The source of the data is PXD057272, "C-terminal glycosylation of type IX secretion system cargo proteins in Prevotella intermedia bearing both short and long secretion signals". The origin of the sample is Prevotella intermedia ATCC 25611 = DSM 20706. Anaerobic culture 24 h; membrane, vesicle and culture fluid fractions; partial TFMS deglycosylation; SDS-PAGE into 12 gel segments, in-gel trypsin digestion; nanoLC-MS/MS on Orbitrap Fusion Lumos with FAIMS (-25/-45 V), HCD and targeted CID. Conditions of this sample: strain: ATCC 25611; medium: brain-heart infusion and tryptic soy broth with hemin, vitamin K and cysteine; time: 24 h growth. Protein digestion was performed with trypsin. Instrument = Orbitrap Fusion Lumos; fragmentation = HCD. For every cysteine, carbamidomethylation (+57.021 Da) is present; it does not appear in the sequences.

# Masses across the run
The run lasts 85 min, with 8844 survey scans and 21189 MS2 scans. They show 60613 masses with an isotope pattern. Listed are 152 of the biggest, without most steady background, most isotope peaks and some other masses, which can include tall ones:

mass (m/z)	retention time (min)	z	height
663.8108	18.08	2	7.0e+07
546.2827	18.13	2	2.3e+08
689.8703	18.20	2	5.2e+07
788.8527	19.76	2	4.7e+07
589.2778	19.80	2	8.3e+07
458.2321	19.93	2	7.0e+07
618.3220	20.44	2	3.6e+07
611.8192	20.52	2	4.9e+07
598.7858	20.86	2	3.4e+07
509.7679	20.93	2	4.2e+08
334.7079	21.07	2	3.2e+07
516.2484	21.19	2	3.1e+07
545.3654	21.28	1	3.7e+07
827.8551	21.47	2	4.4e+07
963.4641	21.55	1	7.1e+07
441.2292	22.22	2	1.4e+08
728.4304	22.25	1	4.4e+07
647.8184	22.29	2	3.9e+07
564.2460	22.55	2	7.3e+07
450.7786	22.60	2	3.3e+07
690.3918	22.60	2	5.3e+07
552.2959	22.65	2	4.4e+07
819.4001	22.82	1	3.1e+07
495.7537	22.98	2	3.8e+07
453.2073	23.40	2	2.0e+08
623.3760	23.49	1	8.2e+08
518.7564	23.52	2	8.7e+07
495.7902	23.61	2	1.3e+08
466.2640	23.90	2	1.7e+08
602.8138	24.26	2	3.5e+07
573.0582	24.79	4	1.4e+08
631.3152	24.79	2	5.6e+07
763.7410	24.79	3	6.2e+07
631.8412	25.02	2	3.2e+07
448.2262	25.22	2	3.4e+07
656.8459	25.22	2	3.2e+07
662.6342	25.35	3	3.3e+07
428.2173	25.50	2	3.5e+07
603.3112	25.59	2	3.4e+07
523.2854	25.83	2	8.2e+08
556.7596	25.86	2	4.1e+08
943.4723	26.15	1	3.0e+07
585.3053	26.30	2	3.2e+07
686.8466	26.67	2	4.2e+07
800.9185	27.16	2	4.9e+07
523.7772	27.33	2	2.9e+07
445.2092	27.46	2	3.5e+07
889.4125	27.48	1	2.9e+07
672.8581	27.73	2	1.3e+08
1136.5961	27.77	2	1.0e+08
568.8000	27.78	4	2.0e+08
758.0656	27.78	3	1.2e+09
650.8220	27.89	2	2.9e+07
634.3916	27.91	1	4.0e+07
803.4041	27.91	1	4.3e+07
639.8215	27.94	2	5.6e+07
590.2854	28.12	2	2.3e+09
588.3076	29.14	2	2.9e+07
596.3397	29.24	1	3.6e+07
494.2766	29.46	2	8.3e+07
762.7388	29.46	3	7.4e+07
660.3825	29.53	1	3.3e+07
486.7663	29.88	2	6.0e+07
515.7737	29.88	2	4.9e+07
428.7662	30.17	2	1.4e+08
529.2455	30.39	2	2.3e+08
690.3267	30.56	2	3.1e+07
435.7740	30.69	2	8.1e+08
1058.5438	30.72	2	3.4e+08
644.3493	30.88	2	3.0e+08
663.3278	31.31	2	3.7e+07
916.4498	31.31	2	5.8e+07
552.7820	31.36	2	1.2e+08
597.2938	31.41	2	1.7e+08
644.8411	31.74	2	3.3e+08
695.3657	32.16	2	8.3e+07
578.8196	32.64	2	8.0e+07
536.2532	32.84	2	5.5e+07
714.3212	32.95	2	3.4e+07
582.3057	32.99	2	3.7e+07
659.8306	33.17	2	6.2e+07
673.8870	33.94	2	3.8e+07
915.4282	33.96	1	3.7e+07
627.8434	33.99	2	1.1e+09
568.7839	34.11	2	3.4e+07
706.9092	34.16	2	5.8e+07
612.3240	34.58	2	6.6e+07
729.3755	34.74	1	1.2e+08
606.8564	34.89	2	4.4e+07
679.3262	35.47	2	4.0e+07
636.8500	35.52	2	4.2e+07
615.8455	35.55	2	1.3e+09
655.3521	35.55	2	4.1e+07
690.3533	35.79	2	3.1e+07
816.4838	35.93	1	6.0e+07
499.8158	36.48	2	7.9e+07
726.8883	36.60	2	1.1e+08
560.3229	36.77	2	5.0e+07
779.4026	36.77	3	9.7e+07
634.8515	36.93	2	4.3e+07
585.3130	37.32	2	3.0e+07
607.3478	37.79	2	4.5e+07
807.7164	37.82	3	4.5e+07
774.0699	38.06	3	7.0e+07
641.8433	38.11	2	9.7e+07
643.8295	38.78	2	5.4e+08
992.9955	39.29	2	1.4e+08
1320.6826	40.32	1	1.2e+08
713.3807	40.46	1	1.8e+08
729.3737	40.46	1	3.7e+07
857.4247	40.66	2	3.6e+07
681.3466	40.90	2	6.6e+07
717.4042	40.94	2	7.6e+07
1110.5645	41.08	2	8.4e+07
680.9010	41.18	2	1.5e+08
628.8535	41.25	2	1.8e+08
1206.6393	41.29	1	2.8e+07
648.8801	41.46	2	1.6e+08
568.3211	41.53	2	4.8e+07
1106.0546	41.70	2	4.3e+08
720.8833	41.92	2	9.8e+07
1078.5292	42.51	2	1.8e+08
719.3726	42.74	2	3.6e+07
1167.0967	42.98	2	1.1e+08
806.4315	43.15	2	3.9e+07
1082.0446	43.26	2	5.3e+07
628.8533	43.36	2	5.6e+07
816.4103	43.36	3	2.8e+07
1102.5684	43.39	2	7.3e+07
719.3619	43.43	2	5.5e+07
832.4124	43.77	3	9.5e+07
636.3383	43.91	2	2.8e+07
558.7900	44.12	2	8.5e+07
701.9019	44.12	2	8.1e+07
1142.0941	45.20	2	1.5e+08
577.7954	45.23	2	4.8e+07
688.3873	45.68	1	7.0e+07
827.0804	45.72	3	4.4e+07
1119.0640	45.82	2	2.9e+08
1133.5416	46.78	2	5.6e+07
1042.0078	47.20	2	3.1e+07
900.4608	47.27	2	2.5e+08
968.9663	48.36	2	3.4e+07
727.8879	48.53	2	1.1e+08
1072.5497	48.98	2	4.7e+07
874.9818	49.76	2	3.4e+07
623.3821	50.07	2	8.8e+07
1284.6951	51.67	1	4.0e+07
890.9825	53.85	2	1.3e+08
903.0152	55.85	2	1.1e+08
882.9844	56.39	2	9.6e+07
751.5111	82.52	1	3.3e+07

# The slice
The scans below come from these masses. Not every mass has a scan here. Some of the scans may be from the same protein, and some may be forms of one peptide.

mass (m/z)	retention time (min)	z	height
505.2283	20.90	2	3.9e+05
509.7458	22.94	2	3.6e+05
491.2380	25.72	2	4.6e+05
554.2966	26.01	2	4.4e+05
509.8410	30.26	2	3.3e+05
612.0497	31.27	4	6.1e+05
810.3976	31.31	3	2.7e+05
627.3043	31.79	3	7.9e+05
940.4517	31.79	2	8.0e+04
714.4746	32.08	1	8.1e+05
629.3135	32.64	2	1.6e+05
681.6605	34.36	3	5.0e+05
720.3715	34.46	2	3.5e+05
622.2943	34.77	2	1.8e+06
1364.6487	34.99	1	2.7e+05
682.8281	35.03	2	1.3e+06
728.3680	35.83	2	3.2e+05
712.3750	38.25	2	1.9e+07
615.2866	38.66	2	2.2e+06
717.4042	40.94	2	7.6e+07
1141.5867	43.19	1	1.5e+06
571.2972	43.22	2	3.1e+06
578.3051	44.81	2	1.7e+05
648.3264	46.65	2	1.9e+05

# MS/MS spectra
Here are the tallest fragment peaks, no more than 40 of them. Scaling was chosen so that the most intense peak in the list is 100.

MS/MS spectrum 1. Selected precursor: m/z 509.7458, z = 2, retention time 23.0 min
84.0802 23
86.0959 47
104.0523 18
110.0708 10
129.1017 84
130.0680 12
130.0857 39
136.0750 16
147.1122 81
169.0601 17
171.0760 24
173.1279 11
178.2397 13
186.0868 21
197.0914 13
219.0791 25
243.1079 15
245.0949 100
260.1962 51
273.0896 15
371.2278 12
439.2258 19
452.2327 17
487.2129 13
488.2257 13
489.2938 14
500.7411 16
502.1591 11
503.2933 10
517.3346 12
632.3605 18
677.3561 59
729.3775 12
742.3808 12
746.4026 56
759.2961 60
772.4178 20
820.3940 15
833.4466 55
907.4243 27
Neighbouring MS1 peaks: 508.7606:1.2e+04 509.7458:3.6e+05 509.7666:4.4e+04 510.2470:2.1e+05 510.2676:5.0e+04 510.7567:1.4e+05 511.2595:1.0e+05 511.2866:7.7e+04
Proposed peptide: (+26.02)-DMNDKEIK (85%)
Peaks accounted for:
84.0802 23 K-NH3 immonium
86.0959 47 L/I immonium
104.0523 18 M immonium
110.0708 10 unknown
129.1017 84 y1-H2O
130.0680 12 unknown
130.0857 39 y1-NH3
136.0750 16 unknown
147.1122 81 y1
169.0601 17 unknown
171.0760 24 unknown
173.1279 11 unknown
178.2397 13 unknown
186.0868 21 unknown
197.0914 13 unknown
219.0791 25 unknown
243.1079 15 unknown
245.0949 100 a2
260.1962 51 y2
273.0896 15 b2
371.2278 12 y3-H2O
439.2258 19 y7^2
452.2327 17 unknown
487.2129 13 internal-NDKE
488.2257 13 unknown
489.2938 14 unknown
500.7411 16 precursor-H2O^2
502.1591 11 b4
503.2933 10 unknown
517.3346 12 y4
632.3605 18 y5
677.3561 59 unknown
729.3775 12 y6-NH3
742.3808 12 unknown
746.4026 56 y6
759.2961 60 b6
772.4178 20 unknown
820.3940 15 unknown
833.4466 55 unknown
907.4243 27 unknown

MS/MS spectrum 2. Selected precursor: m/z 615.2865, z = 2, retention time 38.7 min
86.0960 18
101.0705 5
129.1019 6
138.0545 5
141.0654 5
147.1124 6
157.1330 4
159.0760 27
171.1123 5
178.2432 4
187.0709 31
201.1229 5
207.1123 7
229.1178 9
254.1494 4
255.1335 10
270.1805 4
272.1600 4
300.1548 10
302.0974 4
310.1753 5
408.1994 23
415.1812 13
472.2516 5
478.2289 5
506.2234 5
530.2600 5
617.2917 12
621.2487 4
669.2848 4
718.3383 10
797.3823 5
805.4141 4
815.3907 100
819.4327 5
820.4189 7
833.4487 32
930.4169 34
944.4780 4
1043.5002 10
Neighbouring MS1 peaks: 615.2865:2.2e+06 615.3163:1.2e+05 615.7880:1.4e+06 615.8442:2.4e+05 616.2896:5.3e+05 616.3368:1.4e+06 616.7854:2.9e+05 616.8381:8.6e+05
Proposed peptide: DALDPTSGYYK (99%)
Peaks accounted for:
86.0960 18 L/I immonium
101.0705 5 unknown
129.1019 6 y1-H2O
138.0545 5 unknown
141.0654 5 unknown
147.1124 6 y1
157.1330 4 unknown
159.0760 27 a2
171.1123 5 unknown
178.2432 4 unknown
187.0709 31 b2
201.1229 5 internal-LD-CO
207.1123 7 unknown
229.1178 9 internal-LD
254.1494 4 unknown
255.1335 10 unknown
270.1805 4 unknown
272.1600 4 a3
300.1548 10 b3
302.0974 4 unknown
310.1753 5 y2
408.1994 23 y7^2
415.1812 13 b4
472.2516 5 unknown
478.2289 5 unknown
506.2234 5 internal-PTSGY
530.2600 5 y4
617.2917 12 y5
621.2487 4 unknown
669.2848 4 internal-PTSGYY
718.3383 10 y6
797.3823 5 y7-H2O
805.4141 4 unknown
815.3907 100 y7
819.4327 5 unknown
820.4189 7 unknown
833.4487 32 unknown
930.4169 34 y8
944.4780 4 unknown
1043.5002 10 y9

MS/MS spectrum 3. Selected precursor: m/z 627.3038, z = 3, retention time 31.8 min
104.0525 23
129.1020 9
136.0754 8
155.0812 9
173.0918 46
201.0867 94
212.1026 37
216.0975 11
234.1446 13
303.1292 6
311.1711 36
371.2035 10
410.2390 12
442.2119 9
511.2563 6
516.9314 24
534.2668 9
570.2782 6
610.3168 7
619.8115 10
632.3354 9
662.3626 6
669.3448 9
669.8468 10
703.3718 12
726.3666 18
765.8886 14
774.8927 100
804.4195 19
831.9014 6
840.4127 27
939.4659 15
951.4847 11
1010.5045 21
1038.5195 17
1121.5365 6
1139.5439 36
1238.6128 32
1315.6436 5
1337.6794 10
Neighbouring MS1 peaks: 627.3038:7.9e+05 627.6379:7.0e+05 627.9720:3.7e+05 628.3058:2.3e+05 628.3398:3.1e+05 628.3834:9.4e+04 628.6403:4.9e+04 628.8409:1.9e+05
Proposed peptide: AEMPNVVEAYNKYHSK (99%)
Peaks accounted for:
104.0525 23 M immonium
129.1020 9 y1-H2O
136.0754 8 Y immonium
155.0812 9 unknown
173.0918 46 a2
201.0867 94 b2
212.1026 37 internal-PN
216.0975 11 unknown
234.1446 13 y2
303.1292 6 unknown
311.1711 36 internal-PNV
371.2035 10 y3
410.2390 12 internal-PNVV
442.2119 9 internal-MPNV
511.2563 6 unknown
516.9314 24 y13^3
534.2668 9 y4
570.2782 6 y9^2
610.3168 7 internal-PNVVEA
619.8115 10 y10^2
632.3354 9 unknown
662.3626 6 y5
669.3448 9 y11^2
669.8468 10 y11^2 iso1
703.3718 12 unknown
726.3666 18 y12^2
765.8886 14 y13-H2O^2
774.8927 100 y13^2
804.4195 19 unknown
831.9014 6 y14-NH3^2
840.4127 27 y14^2
939.4659 15 y7
951.4847 11 unknown
1010.5045 21 y8
1038.5195 17 unknown
1121.5365 6 y9-H2O
1139.5439 36 y9
1238.6128 32 y10
1315.6436 5 unknown
1337.6794 10 y11

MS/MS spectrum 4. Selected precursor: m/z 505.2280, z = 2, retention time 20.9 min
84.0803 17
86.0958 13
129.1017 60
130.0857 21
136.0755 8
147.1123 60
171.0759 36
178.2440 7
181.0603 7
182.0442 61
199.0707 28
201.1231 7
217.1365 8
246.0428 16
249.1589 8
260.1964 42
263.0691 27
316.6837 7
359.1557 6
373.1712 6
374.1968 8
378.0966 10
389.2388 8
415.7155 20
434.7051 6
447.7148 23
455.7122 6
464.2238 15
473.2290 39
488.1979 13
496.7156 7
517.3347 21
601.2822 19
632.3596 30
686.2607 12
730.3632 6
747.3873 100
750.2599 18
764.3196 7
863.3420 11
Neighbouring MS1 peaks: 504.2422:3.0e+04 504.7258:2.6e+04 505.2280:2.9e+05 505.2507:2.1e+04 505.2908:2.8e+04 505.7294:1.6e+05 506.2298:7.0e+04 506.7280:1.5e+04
Relative to scan 1, the neutral mass is about 9.04 Da lighter. The peaks in common include scan 1's y1, y2, y4 and y5. Shifted by that mass: that scan's b6 to 750.2599.
Proposed peptide: DM(+15.99)N(+0.98)DKEIK (99%)
Peaks accounted for:
84.0803 17 K-NH3 immonium
86.0958 13 L/I immonium
129.1017 60 y1-H2O
130.0857 21 y1-NH3
136.0755 8 unknown
147.1123 60 y1
171.0759 36 unknown
178.2440 7 unknown
181.0603 7 unknown
182.0442 61 unknown
199.0707 28 b2-CH4SO
201.1231 7 unknown
217.1365 8 unknown
246.0428 16 unknown
249.1589 8 unknown
260.1964 42 y2
263.0691 27 b2
316.6837 7 y5^2
359.1557 6 internal-N(+0.98)DK
373.1712 6 internal-DKE
374.1968 8 y6^2
378.0966 10 b3
389.2388 8 y3
415.7155 20 y7-CH4SO^2
434.7051 6 unknown
447.7148 23 y7^2
455.7122 6 unknown
464.2238 15 unknown
473.2290 39 precursor-CH4SO^2
488.1979 13 internal-N(+0.98)DKE
496.7156 7 precursor-NH3^2
517.3347 21 y4
601.2822 19 unknown
632.3596 30 y5
686.2607 12 b6-CH4SO
730.3632 6 y6-NH3
747.3873 100 y6
750.2599 18 b6
764.3196 7 unknown
863.3420 11 b7

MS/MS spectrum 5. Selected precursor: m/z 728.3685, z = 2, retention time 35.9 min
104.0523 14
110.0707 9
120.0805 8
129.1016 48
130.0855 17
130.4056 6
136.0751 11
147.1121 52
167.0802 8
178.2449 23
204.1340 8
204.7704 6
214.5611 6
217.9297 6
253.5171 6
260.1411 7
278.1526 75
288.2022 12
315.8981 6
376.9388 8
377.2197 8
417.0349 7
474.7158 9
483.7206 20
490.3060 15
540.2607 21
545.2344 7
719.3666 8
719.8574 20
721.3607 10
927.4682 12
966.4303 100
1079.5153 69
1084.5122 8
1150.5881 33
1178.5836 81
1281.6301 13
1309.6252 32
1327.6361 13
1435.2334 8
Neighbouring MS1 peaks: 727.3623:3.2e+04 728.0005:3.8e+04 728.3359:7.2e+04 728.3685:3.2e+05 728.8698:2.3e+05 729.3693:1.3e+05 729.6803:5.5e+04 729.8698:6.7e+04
Proposed peptide: RPGLM(+31.99)YTDLVMK (40%)
Peaks accounted for:
104.0523 14 M immonium
110.0707 9 unknown
120.0805 8 unknown
129.1016 48 y1-H2O
130.0855 17 y1-NH3
130.4056 6 unknown
136.0751 11 Y immonium
147.1121 52 y1
167.0802 8 unknown
178.2449 23 unknown
204.1340 8 unknown
204.7704 6 unknown
214.5611 6 unknown
217.9297 6 unknown
253.5171 6 unknown
260.1411 7 y2-H2O
278.1526 75 y2
288.2022 12 unknown
315.8981 6 unknown
376.9388 8 unknown
377.2197 8 y3
417.0349 7 unknown
474.7158 9 b8-H2O^2
483.7206 20 b8^2
490.3060 15 y4
540.2607 21 b9^2
545.2344 7 unknown
719.3666 8 precursor-H2O^2
719.8574 20 precursor-NH3^2
721.3607 10 unknown
927.4682 12 unknown
966.4303 100 b8
1079.5153 69 b9
1084.5122 8 unknown
1150.5881 33 a10
1178.5836 81 b10
1281.6301 13 a11
1309.6252 32 b11
1327.6361 13 unknown
1435.2334 8 unknown

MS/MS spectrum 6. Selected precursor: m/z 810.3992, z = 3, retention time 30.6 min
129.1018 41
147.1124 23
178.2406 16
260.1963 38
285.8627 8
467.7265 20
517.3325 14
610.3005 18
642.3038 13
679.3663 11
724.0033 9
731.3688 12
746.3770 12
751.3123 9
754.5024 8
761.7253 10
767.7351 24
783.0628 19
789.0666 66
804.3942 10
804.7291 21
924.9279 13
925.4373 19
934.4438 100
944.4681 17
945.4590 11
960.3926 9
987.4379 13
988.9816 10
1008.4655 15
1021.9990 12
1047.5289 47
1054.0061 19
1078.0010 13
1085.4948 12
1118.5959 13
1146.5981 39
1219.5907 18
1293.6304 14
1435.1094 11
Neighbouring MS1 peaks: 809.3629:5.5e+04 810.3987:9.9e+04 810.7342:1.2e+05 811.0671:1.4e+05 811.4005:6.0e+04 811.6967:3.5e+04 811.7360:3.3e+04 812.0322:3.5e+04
Compared with scan 4, this peptide measures about 1419.73 Da heavier. The peaks in common include that scan's y1, y2 and y4.
Proposed peptide: RPGLMYTDLVM(+15.99)KDM(+15.99)NDKEIK (90%)
Peaks accounted for:
129.1018 41 y1-H2O
147.1124 23 y1
178.2406 16 unknown
260.1963 38 y2
285.8627 8 unknown
467.7265 20 b8^2
517.3325 14 y4
610.3005 18 y10-CH4SO^2
642.3038 13 y10^2
679.3663 11 unknown
724.0033 9 unknown
731.3688 12 unknown
746.3770 12 unknown
751.3123 9 unknown
754.5024 8 unknown
761.7253 10 unknown
767.7351 24 unknown
783.0628 19 unknown
789.0666 66 precursor-CH4SO^3
804.3942 10 precursor-H2O^3
804.7291 21 precursor-NH3^3
924.9279 13 unknown
925.4373 19 unknown
934.4438 100 b8
944.4681 17 y8-CH4SO
945.4590 11 unknown
960.3926 9 unknown
987.4379 13 unknown
988.9816 10 unknown
1008.4655 15 y8
1021.9990 12 unknown
1047.5289 47 b9
1054.0061 19 unknown
1078.0010 13 unknown
1085.4948 12 b18^2
1118.5959 13 a10
1146.5981 39 b10
1219.5907 18 y10-CH4SO
1293.6304 14 b11
1435.1094 11 unknown

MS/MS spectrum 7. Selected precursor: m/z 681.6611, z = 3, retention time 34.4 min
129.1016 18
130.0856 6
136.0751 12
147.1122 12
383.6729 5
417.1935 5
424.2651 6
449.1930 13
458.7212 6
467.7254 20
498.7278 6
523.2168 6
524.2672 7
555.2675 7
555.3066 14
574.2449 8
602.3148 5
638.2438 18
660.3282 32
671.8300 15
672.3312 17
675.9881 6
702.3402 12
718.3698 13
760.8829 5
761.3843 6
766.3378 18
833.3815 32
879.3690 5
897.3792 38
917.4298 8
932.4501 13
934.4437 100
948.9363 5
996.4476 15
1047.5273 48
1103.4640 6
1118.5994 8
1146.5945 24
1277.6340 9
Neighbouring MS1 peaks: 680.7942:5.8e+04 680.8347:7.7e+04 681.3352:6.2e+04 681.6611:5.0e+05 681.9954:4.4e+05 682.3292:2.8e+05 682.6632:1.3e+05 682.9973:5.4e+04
Compared with scan 6, the neutral mass is about 386.21 Da lighter. Recurring here: that scan's b8, b8^2, b9, b10 and y1. Shifted by that mass, divided by the ion's charge: that scan's y10^2 to 449.1930 (y7^2 here).
Proposed peptide: RPGLMYTDLVMKDM(+15.99)NDK (99%)
Peaks accounted for:
129.1016 18 y1-H2O
130.0856 6 y1-NH3
136.0751 12 Y immonium
147.1122 12 y1
383.6729 5 y6^2
417.1935 5 y7-CH4SO^2
424.2651 6 b4
449.1930 13 y7^2
458.7212 6 b8-H2O^2
467.7254 20 b8^2
498.7278 6 y8^2
523.2168 6 y4
524.2672 7 b9^2
555.2675 7 y9^2
555.3066 14 b5
574.2449 8 y5-CH4SO
602.3148 5 unknown
638.2438 18 y5
660.3282 32 precursor-CH4SO^3
671.8300 15 unknown
672.3312 17 unknown
675.9881 6 precursor-NH3^3
702.3402 12 y6-CH4SO
718.3698 13 b6
760.8829 5 b13^2
761.3843 6 b13^2 iso1
766.3378 18 y6
833.3815 32 y7-CH4SO
879.3690 5 y7-H2O
897.3792 38 y7
917.4298 8 unknown
932.4501 13 y8-CH4SO
934.4437 100 b8
948.9363 5 b16^2
996.4476 15 y8
1047.5273 48 b9
1103.4640 6 unknown
1118.5994 8 a10
1146.5945 24 b10
1277.6340 9 b11

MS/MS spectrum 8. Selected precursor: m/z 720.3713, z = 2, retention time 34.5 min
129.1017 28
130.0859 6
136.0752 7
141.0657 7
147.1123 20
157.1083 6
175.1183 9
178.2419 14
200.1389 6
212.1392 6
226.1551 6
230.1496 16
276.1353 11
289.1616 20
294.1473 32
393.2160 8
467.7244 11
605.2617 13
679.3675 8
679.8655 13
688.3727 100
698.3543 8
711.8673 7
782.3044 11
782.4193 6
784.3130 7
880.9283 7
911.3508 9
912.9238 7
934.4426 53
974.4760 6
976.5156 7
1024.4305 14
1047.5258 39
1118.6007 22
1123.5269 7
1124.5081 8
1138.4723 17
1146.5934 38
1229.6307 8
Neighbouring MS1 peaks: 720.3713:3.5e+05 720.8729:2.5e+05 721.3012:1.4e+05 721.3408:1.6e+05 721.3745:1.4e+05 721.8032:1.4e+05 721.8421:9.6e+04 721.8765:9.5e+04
Against scan 7, the neutral mass is about 603.23 Da lighter. The peaks in common include scan 7's b8, b8^2, b9, b10 and y1. Moved by the same mass: that scan's y7 to 294.1473 (y2 here), y8 to 393.2160 (y3 here).
Proposed peptide: RPGLMYTDLVM(+15.99)K (90%)
Peaks accounted for:
129.1017 28 y1-H2O
130.0859 6 y1-NH3
136.0752 7 Y immonium
141.0657 7 unknown
147.1123 20 y1
157.1083 6 unknown
175.1183 9 unknown
178.2419 14 unknown
200.1389 6 unknown
212.1392 6 unknown
226.1551 6 unknown
230.1496 16 y2-CH4SO
276.1353 11 y2-H2O
289.1616 20 unknown
294.1473 32 y2
393.2160 8 y3
467.7244 11 b8^2
605.2617 13 unknown
679.3675 8 unknown
679.8655 13 unknown
688.3727 100 precursor-CH4SO^2
698.3543 8 unknown
711.8673 7 unknown
782.3044 11 unknown
782.4193 6 unknown
784.3130 7 unknown
880.9283 7 unknown
911.3508 9 unknown
912.9238 7 unknown
934.4426 53 b8
974.4760 6 unknown
976.5156 7 unknown
1024.4305 14 unknown
1047.5258 39 b9
1118.6007 22 a10
1123.5269 7 unknown
1124.5081 8 unknown
1138.4723 17 unknown
1146.5934 38 b10
1229.6307 8 b11-CH4SO

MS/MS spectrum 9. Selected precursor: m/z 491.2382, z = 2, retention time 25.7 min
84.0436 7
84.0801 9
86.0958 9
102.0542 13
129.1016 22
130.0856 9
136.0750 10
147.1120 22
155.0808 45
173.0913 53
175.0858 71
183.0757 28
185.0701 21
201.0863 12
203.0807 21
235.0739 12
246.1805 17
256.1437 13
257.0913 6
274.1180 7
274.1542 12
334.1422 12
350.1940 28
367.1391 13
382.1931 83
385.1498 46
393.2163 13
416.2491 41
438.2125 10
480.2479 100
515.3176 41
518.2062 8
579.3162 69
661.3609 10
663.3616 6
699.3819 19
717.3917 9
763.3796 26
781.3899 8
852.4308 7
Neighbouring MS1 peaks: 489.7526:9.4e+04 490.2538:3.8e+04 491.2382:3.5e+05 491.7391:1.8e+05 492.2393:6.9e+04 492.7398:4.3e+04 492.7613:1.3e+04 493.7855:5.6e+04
Proposed peptide: EAW(+15.99)VSM(+15.99)VK (90%)
Peaks accounted for:
84.0436 7 E-H2O immonium
84.0801 9 K-NH3 immonium
86.0958 9 unknown
102.0542 13 a1
129.1016 22 y1-H2O
130.0856 9 y1-NH3
136.0750 10 unknown
147.1120 22 y1
155.0808 45 unknown
173.0913 53 a2
175.0858 71 unknown
183.0757 28 b2-H2O
185.0701 21 unknown
201.0863 12 b2
203.0807 21 unknown
235.0739 12 internal-SM(+15.99)
246.1805 17 y2
256.1437 13 unknown
257.0913 6 unknown
274.1180 7 internal-AW(+15.99)
274.1542 12 unknown
334.1422 12 internal-VSM(+15.99)
350.1940 28 unknown
367.1391 13 unknown
382.1931 83 y6-H2O^2
385.1498 46 b3-H2O
393.2163 13 y3
416.2491 41 y4-CH4SO
438.2125 10 unknown
480.2479 100 y4
515.3176 41 y5-CH4SO
518.2062 8 unknown
579.3162 69 y5
661.3609 10 unknown
663.3616 6 unknown
699.3819 19 unknown
717.3917 9 y6-CH4SO
763.3796 26 y6-H2O
781.3899 8 y6
852.4308 7 y7

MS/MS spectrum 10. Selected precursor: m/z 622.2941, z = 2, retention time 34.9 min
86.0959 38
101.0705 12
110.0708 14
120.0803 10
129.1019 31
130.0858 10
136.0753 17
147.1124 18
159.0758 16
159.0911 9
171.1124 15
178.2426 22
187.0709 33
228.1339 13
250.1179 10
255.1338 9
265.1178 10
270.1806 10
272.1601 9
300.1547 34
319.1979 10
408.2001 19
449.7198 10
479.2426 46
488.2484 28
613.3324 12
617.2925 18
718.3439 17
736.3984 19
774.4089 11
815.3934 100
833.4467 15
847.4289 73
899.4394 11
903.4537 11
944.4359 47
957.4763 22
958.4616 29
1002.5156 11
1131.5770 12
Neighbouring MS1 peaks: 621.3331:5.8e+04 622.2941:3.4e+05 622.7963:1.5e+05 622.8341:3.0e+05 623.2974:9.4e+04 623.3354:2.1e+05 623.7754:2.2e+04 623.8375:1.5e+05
Proposed peptide: unassigned

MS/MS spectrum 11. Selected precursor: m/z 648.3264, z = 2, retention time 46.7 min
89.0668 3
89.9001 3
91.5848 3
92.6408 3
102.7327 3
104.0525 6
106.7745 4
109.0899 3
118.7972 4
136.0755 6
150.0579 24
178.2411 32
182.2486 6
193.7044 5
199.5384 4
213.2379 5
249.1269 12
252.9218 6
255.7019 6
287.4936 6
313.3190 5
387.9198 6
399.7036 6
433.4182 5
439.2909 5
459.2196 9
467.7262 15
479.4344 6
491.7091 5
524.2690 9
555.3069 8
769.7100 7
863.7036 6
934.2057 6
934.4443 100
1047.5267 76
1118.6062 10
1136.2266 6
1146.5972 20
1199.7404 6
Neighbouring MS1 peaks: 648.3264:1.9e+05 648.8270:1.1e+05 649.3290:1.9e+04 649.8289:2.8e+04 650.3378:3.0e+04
Against scan 8, the neutral mass is about 144.09 Da lighter. Shared peaks include scan 8's b8, b8^2, b9 and b10. Moved by the same mass: that scan's y2 to 150.0579 (y1 here), y3 to 249.1269 (y2 here).
Proposed peptide: RPGLMYTDLVM (75%)
Peaks accounted for:
89.0668 3 unknown
89.9001 3 unknown
91.5848 3 unknown
92.6408 3 unknown
102.7327 3 unknown
104.0525 6 M immonium
106.7745 4 unknown
109.0899 3 unknown
118.7972 4 unknown
136.0755 6 Y immonium
150.0579 24 y1
178.2411 32 unknown
182.2486 6 unknown
193.7044 5 unknown
199.5384 4 unknown
213.2379 5 unknown
249.1269 12 y2
252.9218 6 unknown
255.7019 6 unknown
287.4936 6 unknown
313.3190 5 unknown
387.9198 6 unknown
399.7036 6 unknown
433.4182 5 unknown
439.2909 5 unknown
459.2196 9 unknown
467.7262 15 b8^2
479.4344 6 unknown
491.7091 5 unknown
524.2690 9 b9^2
555.3069 8 b5
769.7100 7 unknown
863.7036 6 unknown
934.2057 6 unknown
934.4443 100 b8
1047.5267 76 b9
1118.6062 10 a10
1136.2266 6 unknown
1146.5972 20 b10
1199.7404 6 unknown

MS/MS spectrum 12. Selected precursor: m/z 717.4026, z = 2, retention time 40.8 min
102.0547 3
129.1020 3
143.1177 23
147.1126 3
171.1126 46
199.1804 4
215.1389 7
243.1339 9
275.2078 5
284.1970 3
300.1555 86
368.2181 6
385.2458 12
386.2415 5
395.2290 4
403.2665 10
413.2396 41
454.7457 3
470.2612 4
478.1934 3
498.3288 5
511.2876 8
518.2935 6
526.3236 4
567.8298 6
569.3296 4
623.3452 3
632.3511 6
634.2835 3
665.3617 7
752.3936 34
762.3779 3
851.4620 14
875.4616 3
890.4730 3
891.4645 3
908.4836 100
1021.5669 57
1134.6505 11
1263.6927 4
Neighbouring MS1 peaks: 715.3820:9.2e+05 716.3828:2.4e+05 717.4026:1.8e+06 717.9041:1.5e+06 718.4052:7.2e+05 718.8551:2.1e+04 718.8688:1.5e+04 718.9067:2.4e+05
Proposed peptide: GLEIIGVSFDQKK (99%)
Peaks accounted for:
102.0547 3 E immonium
129.1020 3 y1-H2O
143.1177 23 a2
147.1126 3 y1
171.1126 46 b2
199.1804 4 unknown
215.1389 7 internal-LE-CO
243.1339 9 internal-LE
275.2078 5 y2
284.1970 3 internal-IIG
300.1555 86 b3
368.2181 6 unknown
385.2458 12 a4
386.2415 5 y3-NH3
395.2290 4 b4-H2O
403.2665 10 y3
413.2396 41 b4
454.7457 3 y8^2
470.2612 4 unknown
478.1934 3 internal-SFDQ
498.3288 5 a5
511.2876 8 y9^2
518.2935 6 y4
526.3236 4 b5
567.8298 6 y10^2
569.3296 4 unknown
623.3452 3 y11-H2O^2
632.3511 6 y11^2
634.2835 3 unknown
665.3617 7 y5
752.3936 34 y6
762.3779 3 unknown
851.4620 14 y7
875.4616 3 unknown
890.4730 3 y8-H2O
891.4645 3 y8-NH3
908.4836 100 y8
1021.5669 57 y9
1134.6505 11 y10
1263.6927 4 y11

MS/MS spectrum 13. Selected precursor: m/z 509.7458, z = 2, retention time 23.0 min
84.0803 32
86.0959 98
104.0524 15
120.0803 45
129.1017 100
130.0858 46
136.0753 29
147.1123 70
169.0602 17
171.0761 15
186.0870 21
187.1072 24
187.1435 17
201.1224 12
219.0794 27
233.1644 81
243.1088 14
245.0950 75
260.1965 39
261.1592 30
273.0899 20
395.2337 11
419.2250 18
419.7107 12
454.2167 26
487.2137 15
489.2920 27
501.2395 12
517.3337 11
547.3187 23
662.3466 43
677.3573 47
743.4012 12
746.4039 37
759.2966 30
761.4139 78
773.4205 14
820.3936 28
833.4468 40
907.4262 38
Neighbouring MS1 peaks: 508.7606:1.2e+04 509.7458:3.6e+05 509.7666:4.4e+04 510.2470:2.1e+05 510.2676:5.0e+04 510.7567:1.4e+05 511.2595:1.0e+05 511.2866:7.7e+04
The same precursor as scan 1 and at about the same time. The peaks in common include scan 1's b2, b6, y1, y2, y4 and y6.
Proposed peptide: (+26.02)-DMNDKEIK (70%)
Peaks accounted for:
84.0803 32 K-NH3 immonium
86.0959 98 L/I immonium
104.0524 15 M immonium
120.0803 45 unknown
129.1017 100 y1-H2O
130.0858 46 y1-NH3
136.0753 29 unknown
147.1123 70 y1
169.0602 17 unknown
171.0761 15 unknown
186.0870 21 unknown
187.1072 24 unknown
187.1435 17 unknown
201.1224 12 unknown
219.0794 27 unknown
233.1644 81 unknown
243.1088 14 unknown
245.0950 75 a2
260.1965 39 y2
261.1592 30 unknown
273.0899 20 b2
395.2337 11 unknown
419.2250 18 unknown
419.7107 12 unknown
454.2167 26 unknown
487.2137 15 internal-NDKE
489.2920 27 unknown
501.2395 12 unknown
517.3337 11 y4
547.3187 23 unknown
662.3466 43 unknown
677.3573 47 unknown
743.4012 12 unknown
746.4039 37 y6
759.2966 30 b6
761.4139 78 unknown
773.4205 14 unknown
820.3936 28 unknown
833.4468 40 unknown
907.4262 38 unknown

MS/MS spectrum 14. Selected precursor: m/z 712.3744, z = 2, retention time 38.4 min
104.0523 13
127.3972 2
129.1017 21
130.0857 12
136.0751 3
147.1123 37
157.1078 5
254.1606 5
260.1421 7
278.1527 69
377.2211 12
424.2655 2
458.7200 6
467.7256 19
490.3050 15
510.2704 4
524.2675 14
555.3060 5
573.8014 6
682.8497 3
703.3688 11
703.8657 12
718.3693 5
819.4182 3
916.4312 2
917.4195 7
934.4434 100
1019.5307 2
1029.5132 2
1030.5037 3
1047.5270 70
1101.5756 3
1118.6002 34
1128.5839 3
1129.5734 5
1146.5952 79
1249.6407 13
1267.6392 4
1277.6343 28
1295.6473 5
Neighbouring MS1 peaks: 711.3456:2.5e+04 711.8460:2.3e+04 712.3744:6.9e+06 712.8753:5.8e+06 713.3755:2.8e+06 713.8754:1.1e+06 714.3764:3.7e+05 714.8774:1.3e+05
Against scan 8, this peptide measures about 15.99 Da lighter. Recurring here: that scan's b8, b8^2, b9, b10 and y1. Moved by the same mass: that scan's y2 to 278.1527, y3 to 377.2211.
Proposed peptide: RPGLMYTDLVMK (99%)
Peaks accounted for:
104.0523 13 M immonium
127.3972 2 unknown
129.1017 21 y1-H2O
130.0857 12 y1-NH3
136.0751 3 Y immonium
147.1123 37 y1
157.1078 5 unknown
254.1606 5 b2
260.1421 7 y2-H2O
278.1527 69 y2
377.2211 12 y3
424.2655 2 b4
458.7200 6 b8-H2O^2
467.7256 19 b8^2
490.3050 15 y4
510.2704 4 unknown
524.2675 14 b9^2
555.3060 5 b5
573.8014 6 b10^2
682.8497 3 unknown
703.3688 11 precursor-H2O^2
703.8657 12 precursor-NH3^2
718.3693 5 b6
819.4182 3 b7
916.4312 2 b8-H2O
917.4195 7 b8-NH3
934.4434 100 b8
1019.5307 2 a9
1029.5132 2 b9-H2O
1030.5037 3 b9-NH3
1047.5270 70 b9
1101.5756 3 unknown
1118.6002 34 a10
1128.5839 3 b10-H2O
1129.5734 5 b10-NH3
1146.5952 79 b10
1249.6407 13 y11-H2O
1267.6392 4 y11
1277.6343 28 b11
1295.6473 5 unknown

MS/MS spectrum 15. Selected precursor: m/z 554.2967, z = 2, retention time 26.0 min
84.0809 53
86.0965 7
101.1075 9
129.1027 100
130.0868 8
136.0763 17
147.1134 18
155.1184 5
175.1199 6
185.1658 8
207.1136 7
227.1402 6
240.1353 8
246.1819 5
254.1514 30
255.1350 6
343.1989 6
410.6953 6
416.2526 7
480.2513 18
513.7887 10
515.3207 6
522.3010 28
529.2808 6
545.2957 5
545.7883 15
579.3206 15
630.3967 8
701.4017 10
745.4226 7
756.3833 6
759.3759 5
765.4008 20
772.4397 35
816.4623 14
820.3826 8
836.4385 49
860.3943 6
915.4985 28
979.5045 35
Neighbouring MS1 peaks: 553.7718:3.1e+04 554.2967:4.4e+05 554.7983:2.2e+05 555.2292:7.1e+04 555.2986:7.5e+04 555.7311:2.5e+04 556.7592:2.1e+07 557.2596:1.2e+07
Compared with scan 9, the neutral mass is about 126.12 Da heavier. Shared peaks include that scan's y1, y2, y4 and y5.
Proposed peptide: KE(+14.02)AWVSM(+15.99)VK (90%)
Peaks accounted for:
84.0809 53 K-NH3 immonium
86.0965 7 unknown
101.1075 9 a1
129.1027 100 y1-H2O
130.0868 8 y1-NH3
136.0763 17 unknown
147.1134 18 y1
155.1184 5 unknown
175.1199 6 unknown
185.1658 8 unknown
207.1136 7 unknown
227.1402 6 unknown
240.1353 8 unknown
246.1819 5 y2
254.1514 30 b2-H2O
255.1350 6 b2-NH3
343.1989 6 b3
410.6953 6 unknown
416.2526 7 y4-CH4SO
480.2513 18 y4
513.7887 10 unknown
515.3207 6 y5-CH4SO
522.3010 28 precursor-CH4SO^2
529.2808 6 b4
545.2957 5 precursor-H2O^2
545.7883 15 precursor-NH3^2
579.3206 15 y5
630.3967 8 unknown
701.4017 10 y6-CH4SO
745.4226 7 unknown
756.3833 6 unknown
759.3759 5 unknown
765.4008 20 y6
772.4397 35 y7-CH4SO
816.4623 14 unknown
820.3826 8 unknown
836.4385 49 y7
860.3943 6 unknown
915.4985 28 y8-CH4SO
979.5045 35 y8

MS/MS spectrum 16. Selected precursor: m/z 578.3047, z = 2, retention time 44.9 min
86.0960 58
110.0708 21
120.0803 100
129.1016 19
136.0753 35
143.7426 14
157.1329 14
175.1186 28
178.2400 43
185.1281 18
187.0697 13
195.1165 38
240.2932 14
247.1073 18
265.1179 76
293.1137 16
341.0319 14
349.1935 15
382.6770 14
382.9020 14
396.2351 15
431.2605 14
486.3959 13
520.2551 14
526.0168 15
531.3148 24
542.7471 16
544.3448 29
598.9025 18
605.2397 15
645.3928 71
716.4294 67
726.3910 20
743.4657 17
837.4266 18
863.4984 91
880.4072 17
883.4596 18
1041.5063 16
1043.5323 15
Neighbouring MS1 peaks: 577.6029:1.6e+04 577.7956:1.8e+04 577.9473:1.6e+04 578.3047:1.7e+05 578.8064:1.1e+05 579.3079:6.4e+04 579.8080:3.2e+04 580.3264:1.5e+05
Proposed peptide: EYFATLE(+14.02)LR (90%)
Peaks accounted for:
86.0960 58 L/I immonium
110.0708 21 unknown
120.0803 100 F immonium
129.1016 19 unknown
136.0753 35 Y immonium
143.7426 14 unknown
157.1329 14 unknown
175.1186 28 y1
178.2400 43 unknown
185.1281 18 unknown
187.0697 13 unknown
195.1165 38 unknown
240.2932 14 unknown
247.1073 18 unknown
265.1179 76 a2
293.1137 16 b2
341.0319 14 unknown
349.1935 15 unknown
382.6770 14 unknown
382.9020 14 unknown
396.2351 15 unknown
431.2605 14 y3
486.3959 13 unknown
520.2551 14 unknown
526.0168 15 unknown
531.3148 24 unknown
542.7471 16 unknown
544.3448 29 y4
598.9025 18 unknown
605.2397 15 unknown
645.3928 71 y5
716.4294 67 y6
726.3910 20 unknown
743.4657 17 unknown
837.4266 18 unknown
863.4984 91 y7
880.4072 17 unknown
883.4596 18 unknown
1041.5063 16 unknown
1043.5323 15 unknown

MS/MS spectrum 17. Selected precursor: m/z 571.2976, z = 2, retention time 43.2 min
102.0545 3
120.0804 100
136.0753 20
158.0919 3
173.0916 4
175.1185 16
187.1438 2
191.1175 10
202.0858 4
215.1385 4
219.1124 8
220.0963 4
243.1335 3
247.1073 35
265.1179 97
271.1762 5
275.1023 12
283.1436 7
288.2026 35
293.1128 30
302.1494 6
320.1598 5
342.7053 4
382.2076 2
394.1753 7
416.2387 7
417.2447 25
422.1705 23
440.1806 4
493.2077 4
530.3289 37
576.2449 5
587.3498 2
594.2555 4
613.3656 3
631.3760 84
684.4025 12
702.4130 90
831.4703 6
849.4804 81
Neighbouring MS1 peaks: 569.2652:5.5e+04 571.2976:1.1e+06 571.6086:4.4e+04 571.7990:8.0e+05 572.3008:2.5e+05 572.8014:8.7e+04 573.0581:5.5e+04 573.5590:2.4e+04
Against scan 16, this peptide measures about 14.01 Da lighter. The peaks in common include scan 16's b2 and y1. Shifted by that mass: that scan's y3 to 417.2447, y4 to 530.3289, y5 to 631.3760, y6 to 702.4130, y7 to 849.4804.
Proposed peptide: EYFATLELR (99%)
Peaks accounted for:
102.0545 3 a1
120.0804 100 F immonium
136.0753 20 Y immonium
158.0919 3 y1-NH3
173.0916 4 internal-AT
175.1185 16 y1
187.1438 2 internal-TL-CO
191.1175 10 internal-FA-CO
202.0858 4 unknown
215.1385 4 internal-TL
219.1124 8 internal-FA
220.0963 4 unknown
243.1335 3 internal-LE
247.1073 35 unknown
265.1179 97 a2
271.1762 5 y2-NH3
275.1023 12 b2-H2O
283.1436 7 unknown
288.2026 35 y2
293.1128 30 b2
302.1494 6 internal-FAT-H2O
320.1598 5 internal-FAT
342.7053 4 y6-H2O^2
382.2076 2 unknown
394.1753 7 unknown
416.2387 7 y7-H2O^2
417.2447 25 y3
422.1705 23 b3-H2O
440.1806 4 b3
493.2077 4 b4-H2O
530.3289 37 y4
576.2449 5 unknown
587.3498 2 unknown
594.2555 4 b5-H2O
613.3656 3 y5-H2O
631.3760 84 y5
684.4025 12 y6-H2O
702.4130 90 y6
831.4703 6 y7-H2O
849.4804 81 y7

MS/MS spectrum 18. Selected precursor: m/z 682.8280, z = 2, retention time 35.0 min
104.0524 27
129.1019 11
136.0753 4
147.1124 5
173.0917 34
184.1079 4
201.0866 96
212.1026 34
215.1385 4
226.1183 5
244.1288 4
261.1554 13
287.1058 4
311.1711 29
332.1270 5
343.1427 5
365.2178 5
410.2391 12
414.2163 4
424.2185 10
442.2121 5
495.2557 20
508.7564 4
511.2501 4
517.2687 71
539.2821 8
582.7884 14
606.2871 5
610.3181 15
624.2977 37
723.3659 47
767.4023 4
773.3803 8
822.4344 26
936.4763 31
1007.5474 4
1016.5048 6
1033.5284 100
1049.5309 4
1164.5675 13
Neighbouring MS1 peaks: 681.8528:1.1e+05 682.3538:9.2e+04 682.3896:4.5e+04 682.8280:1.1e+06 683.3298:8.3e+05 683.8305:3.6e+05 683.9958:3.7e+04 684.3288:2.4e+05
Relative to scan 3, this peptide measures about 515.25 Da lighter. The peaks in common include scan 3's b2. Shifted by that mass: scan 3's y5 to 147.1124 (y1 here), y7 to 424.2185 (y3 here), y8 to 495.2557 (y4 here), y9 to 624.2977 (y5 here), y10 to 723.3659 (y6 here).
Proposed peptide: AEMPNVVEAYNK (99%)
Peaks accounted for:
104.0524 27 M immonium
129.1019 11 y1-H2O
136.0753 4 Y immonium
147.1124 5 y1
173.0917 34 a2
184.1079 4 internal-PN-CO
201.0866 96 b2
212.1026 34 internal-PN
215.1385 4 unknown
226.1183 5 unknown
244.1288 4 y2-NH3
261.1554 13 y2
287.1058 4 unknown
311.1711 29 internal-PNV
332.1270 5 b3
343.1427 5 internal-MPN
365.2178 5 unknown
410.2391 12 internal-PNVV
414.2163 4 unknown
424.2185 10 y3
442.2121 5 internal-MPNV
495.2557 20 y4
508.7564 4 y9-NH3^2
511.2501 4 unknown
517.2687 71 y9^2
539.2821 8 internal-PNVVE
582.7884 14 y10^2
606.2871 5 y5-H2O
610.3181 15 internal-PNVVEA
624.2977 37 y5
723.3659 47 y6
767.4023 4 unknown
773.3803 8 unknown
822.4344 26 y7
936.4763 31 y8
1007.5474 4 unknown
1016.5048 6 y9-NH3
1033.5284 100 y9
1049.5309 4 unknown
1164.5675 13 y10

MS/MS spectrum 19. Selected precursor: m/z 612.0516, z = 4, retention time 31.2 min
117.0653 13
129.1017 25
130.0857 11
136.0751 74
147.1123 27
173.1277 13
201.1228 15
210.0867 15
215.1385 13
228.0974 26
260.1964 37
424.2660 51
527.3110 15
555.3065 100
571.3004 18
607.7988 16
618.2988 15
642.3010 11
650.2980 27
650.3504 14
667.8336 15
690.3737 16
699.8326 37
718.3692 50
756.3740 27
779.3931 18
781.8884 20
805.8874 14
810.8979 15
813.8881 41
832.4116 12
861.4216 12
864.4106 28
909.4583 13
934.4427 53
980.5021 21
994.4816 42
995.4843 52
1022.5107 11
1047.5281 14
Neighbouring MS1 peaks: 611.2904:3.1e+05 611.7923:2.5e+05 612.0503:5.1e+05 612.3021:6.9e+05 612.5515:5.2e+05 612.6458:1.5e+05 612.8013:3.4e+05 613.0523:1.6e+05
Proposed peptide: RPGLMYTDLVM(+31.99)KDM(+15.99)NDKEIK (35%)
Peaks accounted for:
117.0653 13 unknown
129.1017 25 y1-H2O
130.0857 11 y1-NH3
136.0751 74 Y immonium
147.1123 27 y1
173.1277 13 unknown
201.1228 15 unknown
210.0867 15 unknown
215.1385 13 unknown
228.0974 26 unknown
260.1964 37 y2
424.2660 51 b4
527.3110 15 a5
555.3065 100 b5
571.3004 18 unknown
607.7988 16 precursor-NH3^4
618.2988 15 y10-CH4SO^2
642.3010 11 unknown
650.2980 27 y10^2
650.3504 14 unknown
667.8336 15 y11-CH4SO^2
690.3737 16 a6
699.8326 37 y11^2
718.3692 50 b6
756.3740 27 y12^2
779.3931 18 unknown
781.8884 20 y13-CH4SO^2
805.8874 14 unknown
810.8979 15 unknown
813.8881 41 y13^2
832.4116 12 y14-CH4SO^2
861.4216 12 unknown
864.4106 28 y14^2
909.4583 13 unknown
934.4427 53 b8
980.5021 21 unknown
994.4816 42 unknown
995.4843 52 unknown
1022.5107 11 unknown
1047.5281 14 b9

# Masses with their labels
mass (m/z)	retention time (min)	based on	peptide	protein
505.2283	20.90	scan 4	DM(+15.99)N(+0.98)DKEIK	Thioredoxin (A0A2G8I5H5)
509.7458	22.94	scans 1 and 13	(+26.02)-DMNDKEIK	Thioredoxin (A0A2G8I5H5)
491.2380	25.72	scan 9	EAW(+15.99)VSM(+15.99)VK	Thioredoxin (A0A2G8I5H5)
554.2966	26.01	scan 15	KE(+14.02)AWVSM(+15.99)VK	Thioredoxin (A0A2G8I5H5)
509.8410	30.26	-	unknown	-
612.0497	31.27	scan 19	RPGLMYTDLVM(+31.99)KDM(+15.99)NDKEIK (only a guess)	Thioredoxin (A0A2G8I5H5), if the peptide is right
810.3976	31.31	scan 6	RPGLMYTDLVM(+15.99)KDM(+15.99)NDKEIK	Thioredoxin (A0A2G8I5H5)
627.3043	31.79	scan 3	AEMPNVVEAYNKYHSK	Thioredoxin (A0A2G8I5H5)
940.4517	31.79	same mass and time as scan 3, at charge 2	AEMPNVVEAYNKYHSK	Thioredoxin (A0A2G8I5H5)
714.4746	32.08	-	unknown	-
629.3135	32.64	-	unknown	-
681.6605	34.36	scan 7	RPGLMYTDLVMKDM(+15.99)NDK	Thioredoxin (A0A2G8I5H5)
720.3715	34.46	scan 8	RPGLMYTDLVM(+15.99)K	Thioredoxin (A0A2G8I5H5)
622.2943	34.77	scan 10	unknown	-
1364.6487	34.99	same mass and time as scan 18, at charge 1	AEMPNVVEAYNK	Thioredoxin (A0A2G8I5H5)
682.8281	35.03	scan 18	AEMPNVVEAYNK	Thioredoxin (A0A2G8I5H5)
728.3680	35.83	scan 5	RPGLM(+31.99)YTDLVMK (only a guess)	Thioredoxin (A0A2G8I5H5), if the peptide is right
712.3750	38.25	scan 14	RPGLMYTDLVMK	Thioredoxin (A0A2G8I5H5)
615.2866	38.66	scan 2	DALDPTSGYYK	Thioredoxin (A0A2G8I5H5)
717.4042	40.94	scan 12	GLEIIGVSFDQKK	Thioredoxin (A0A2G8I5H5)
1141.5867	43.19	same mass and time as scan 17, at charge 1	EYFATLELR	Thioredoxin (A0A2G8I5H5)
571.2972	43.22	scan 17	EYFATLELR	Thioredoxin (A0A2G8I5H5)
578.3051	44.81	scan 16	EYFATLE(+14.02)LR	Thioredoxin (A0A2G8I5H5)
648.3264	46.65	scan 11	RPGLMYTDLVM (uncertain)	Thioredoxin (A0A2G8I5H5), if the peptide is right

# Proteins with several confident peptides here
- Scans 1, 2, 3, 4, 6, 7, 8, 9, 12, 14, 15, 16, 17 and 18: 11 peptides of Thioredoxin (CTI16_06425, A0A2G8I5H5). These scans cover residues 113-123, 132-160 and 185-221 of its 280 residues. Scans 5, 11, 13 and 19 may belong here too.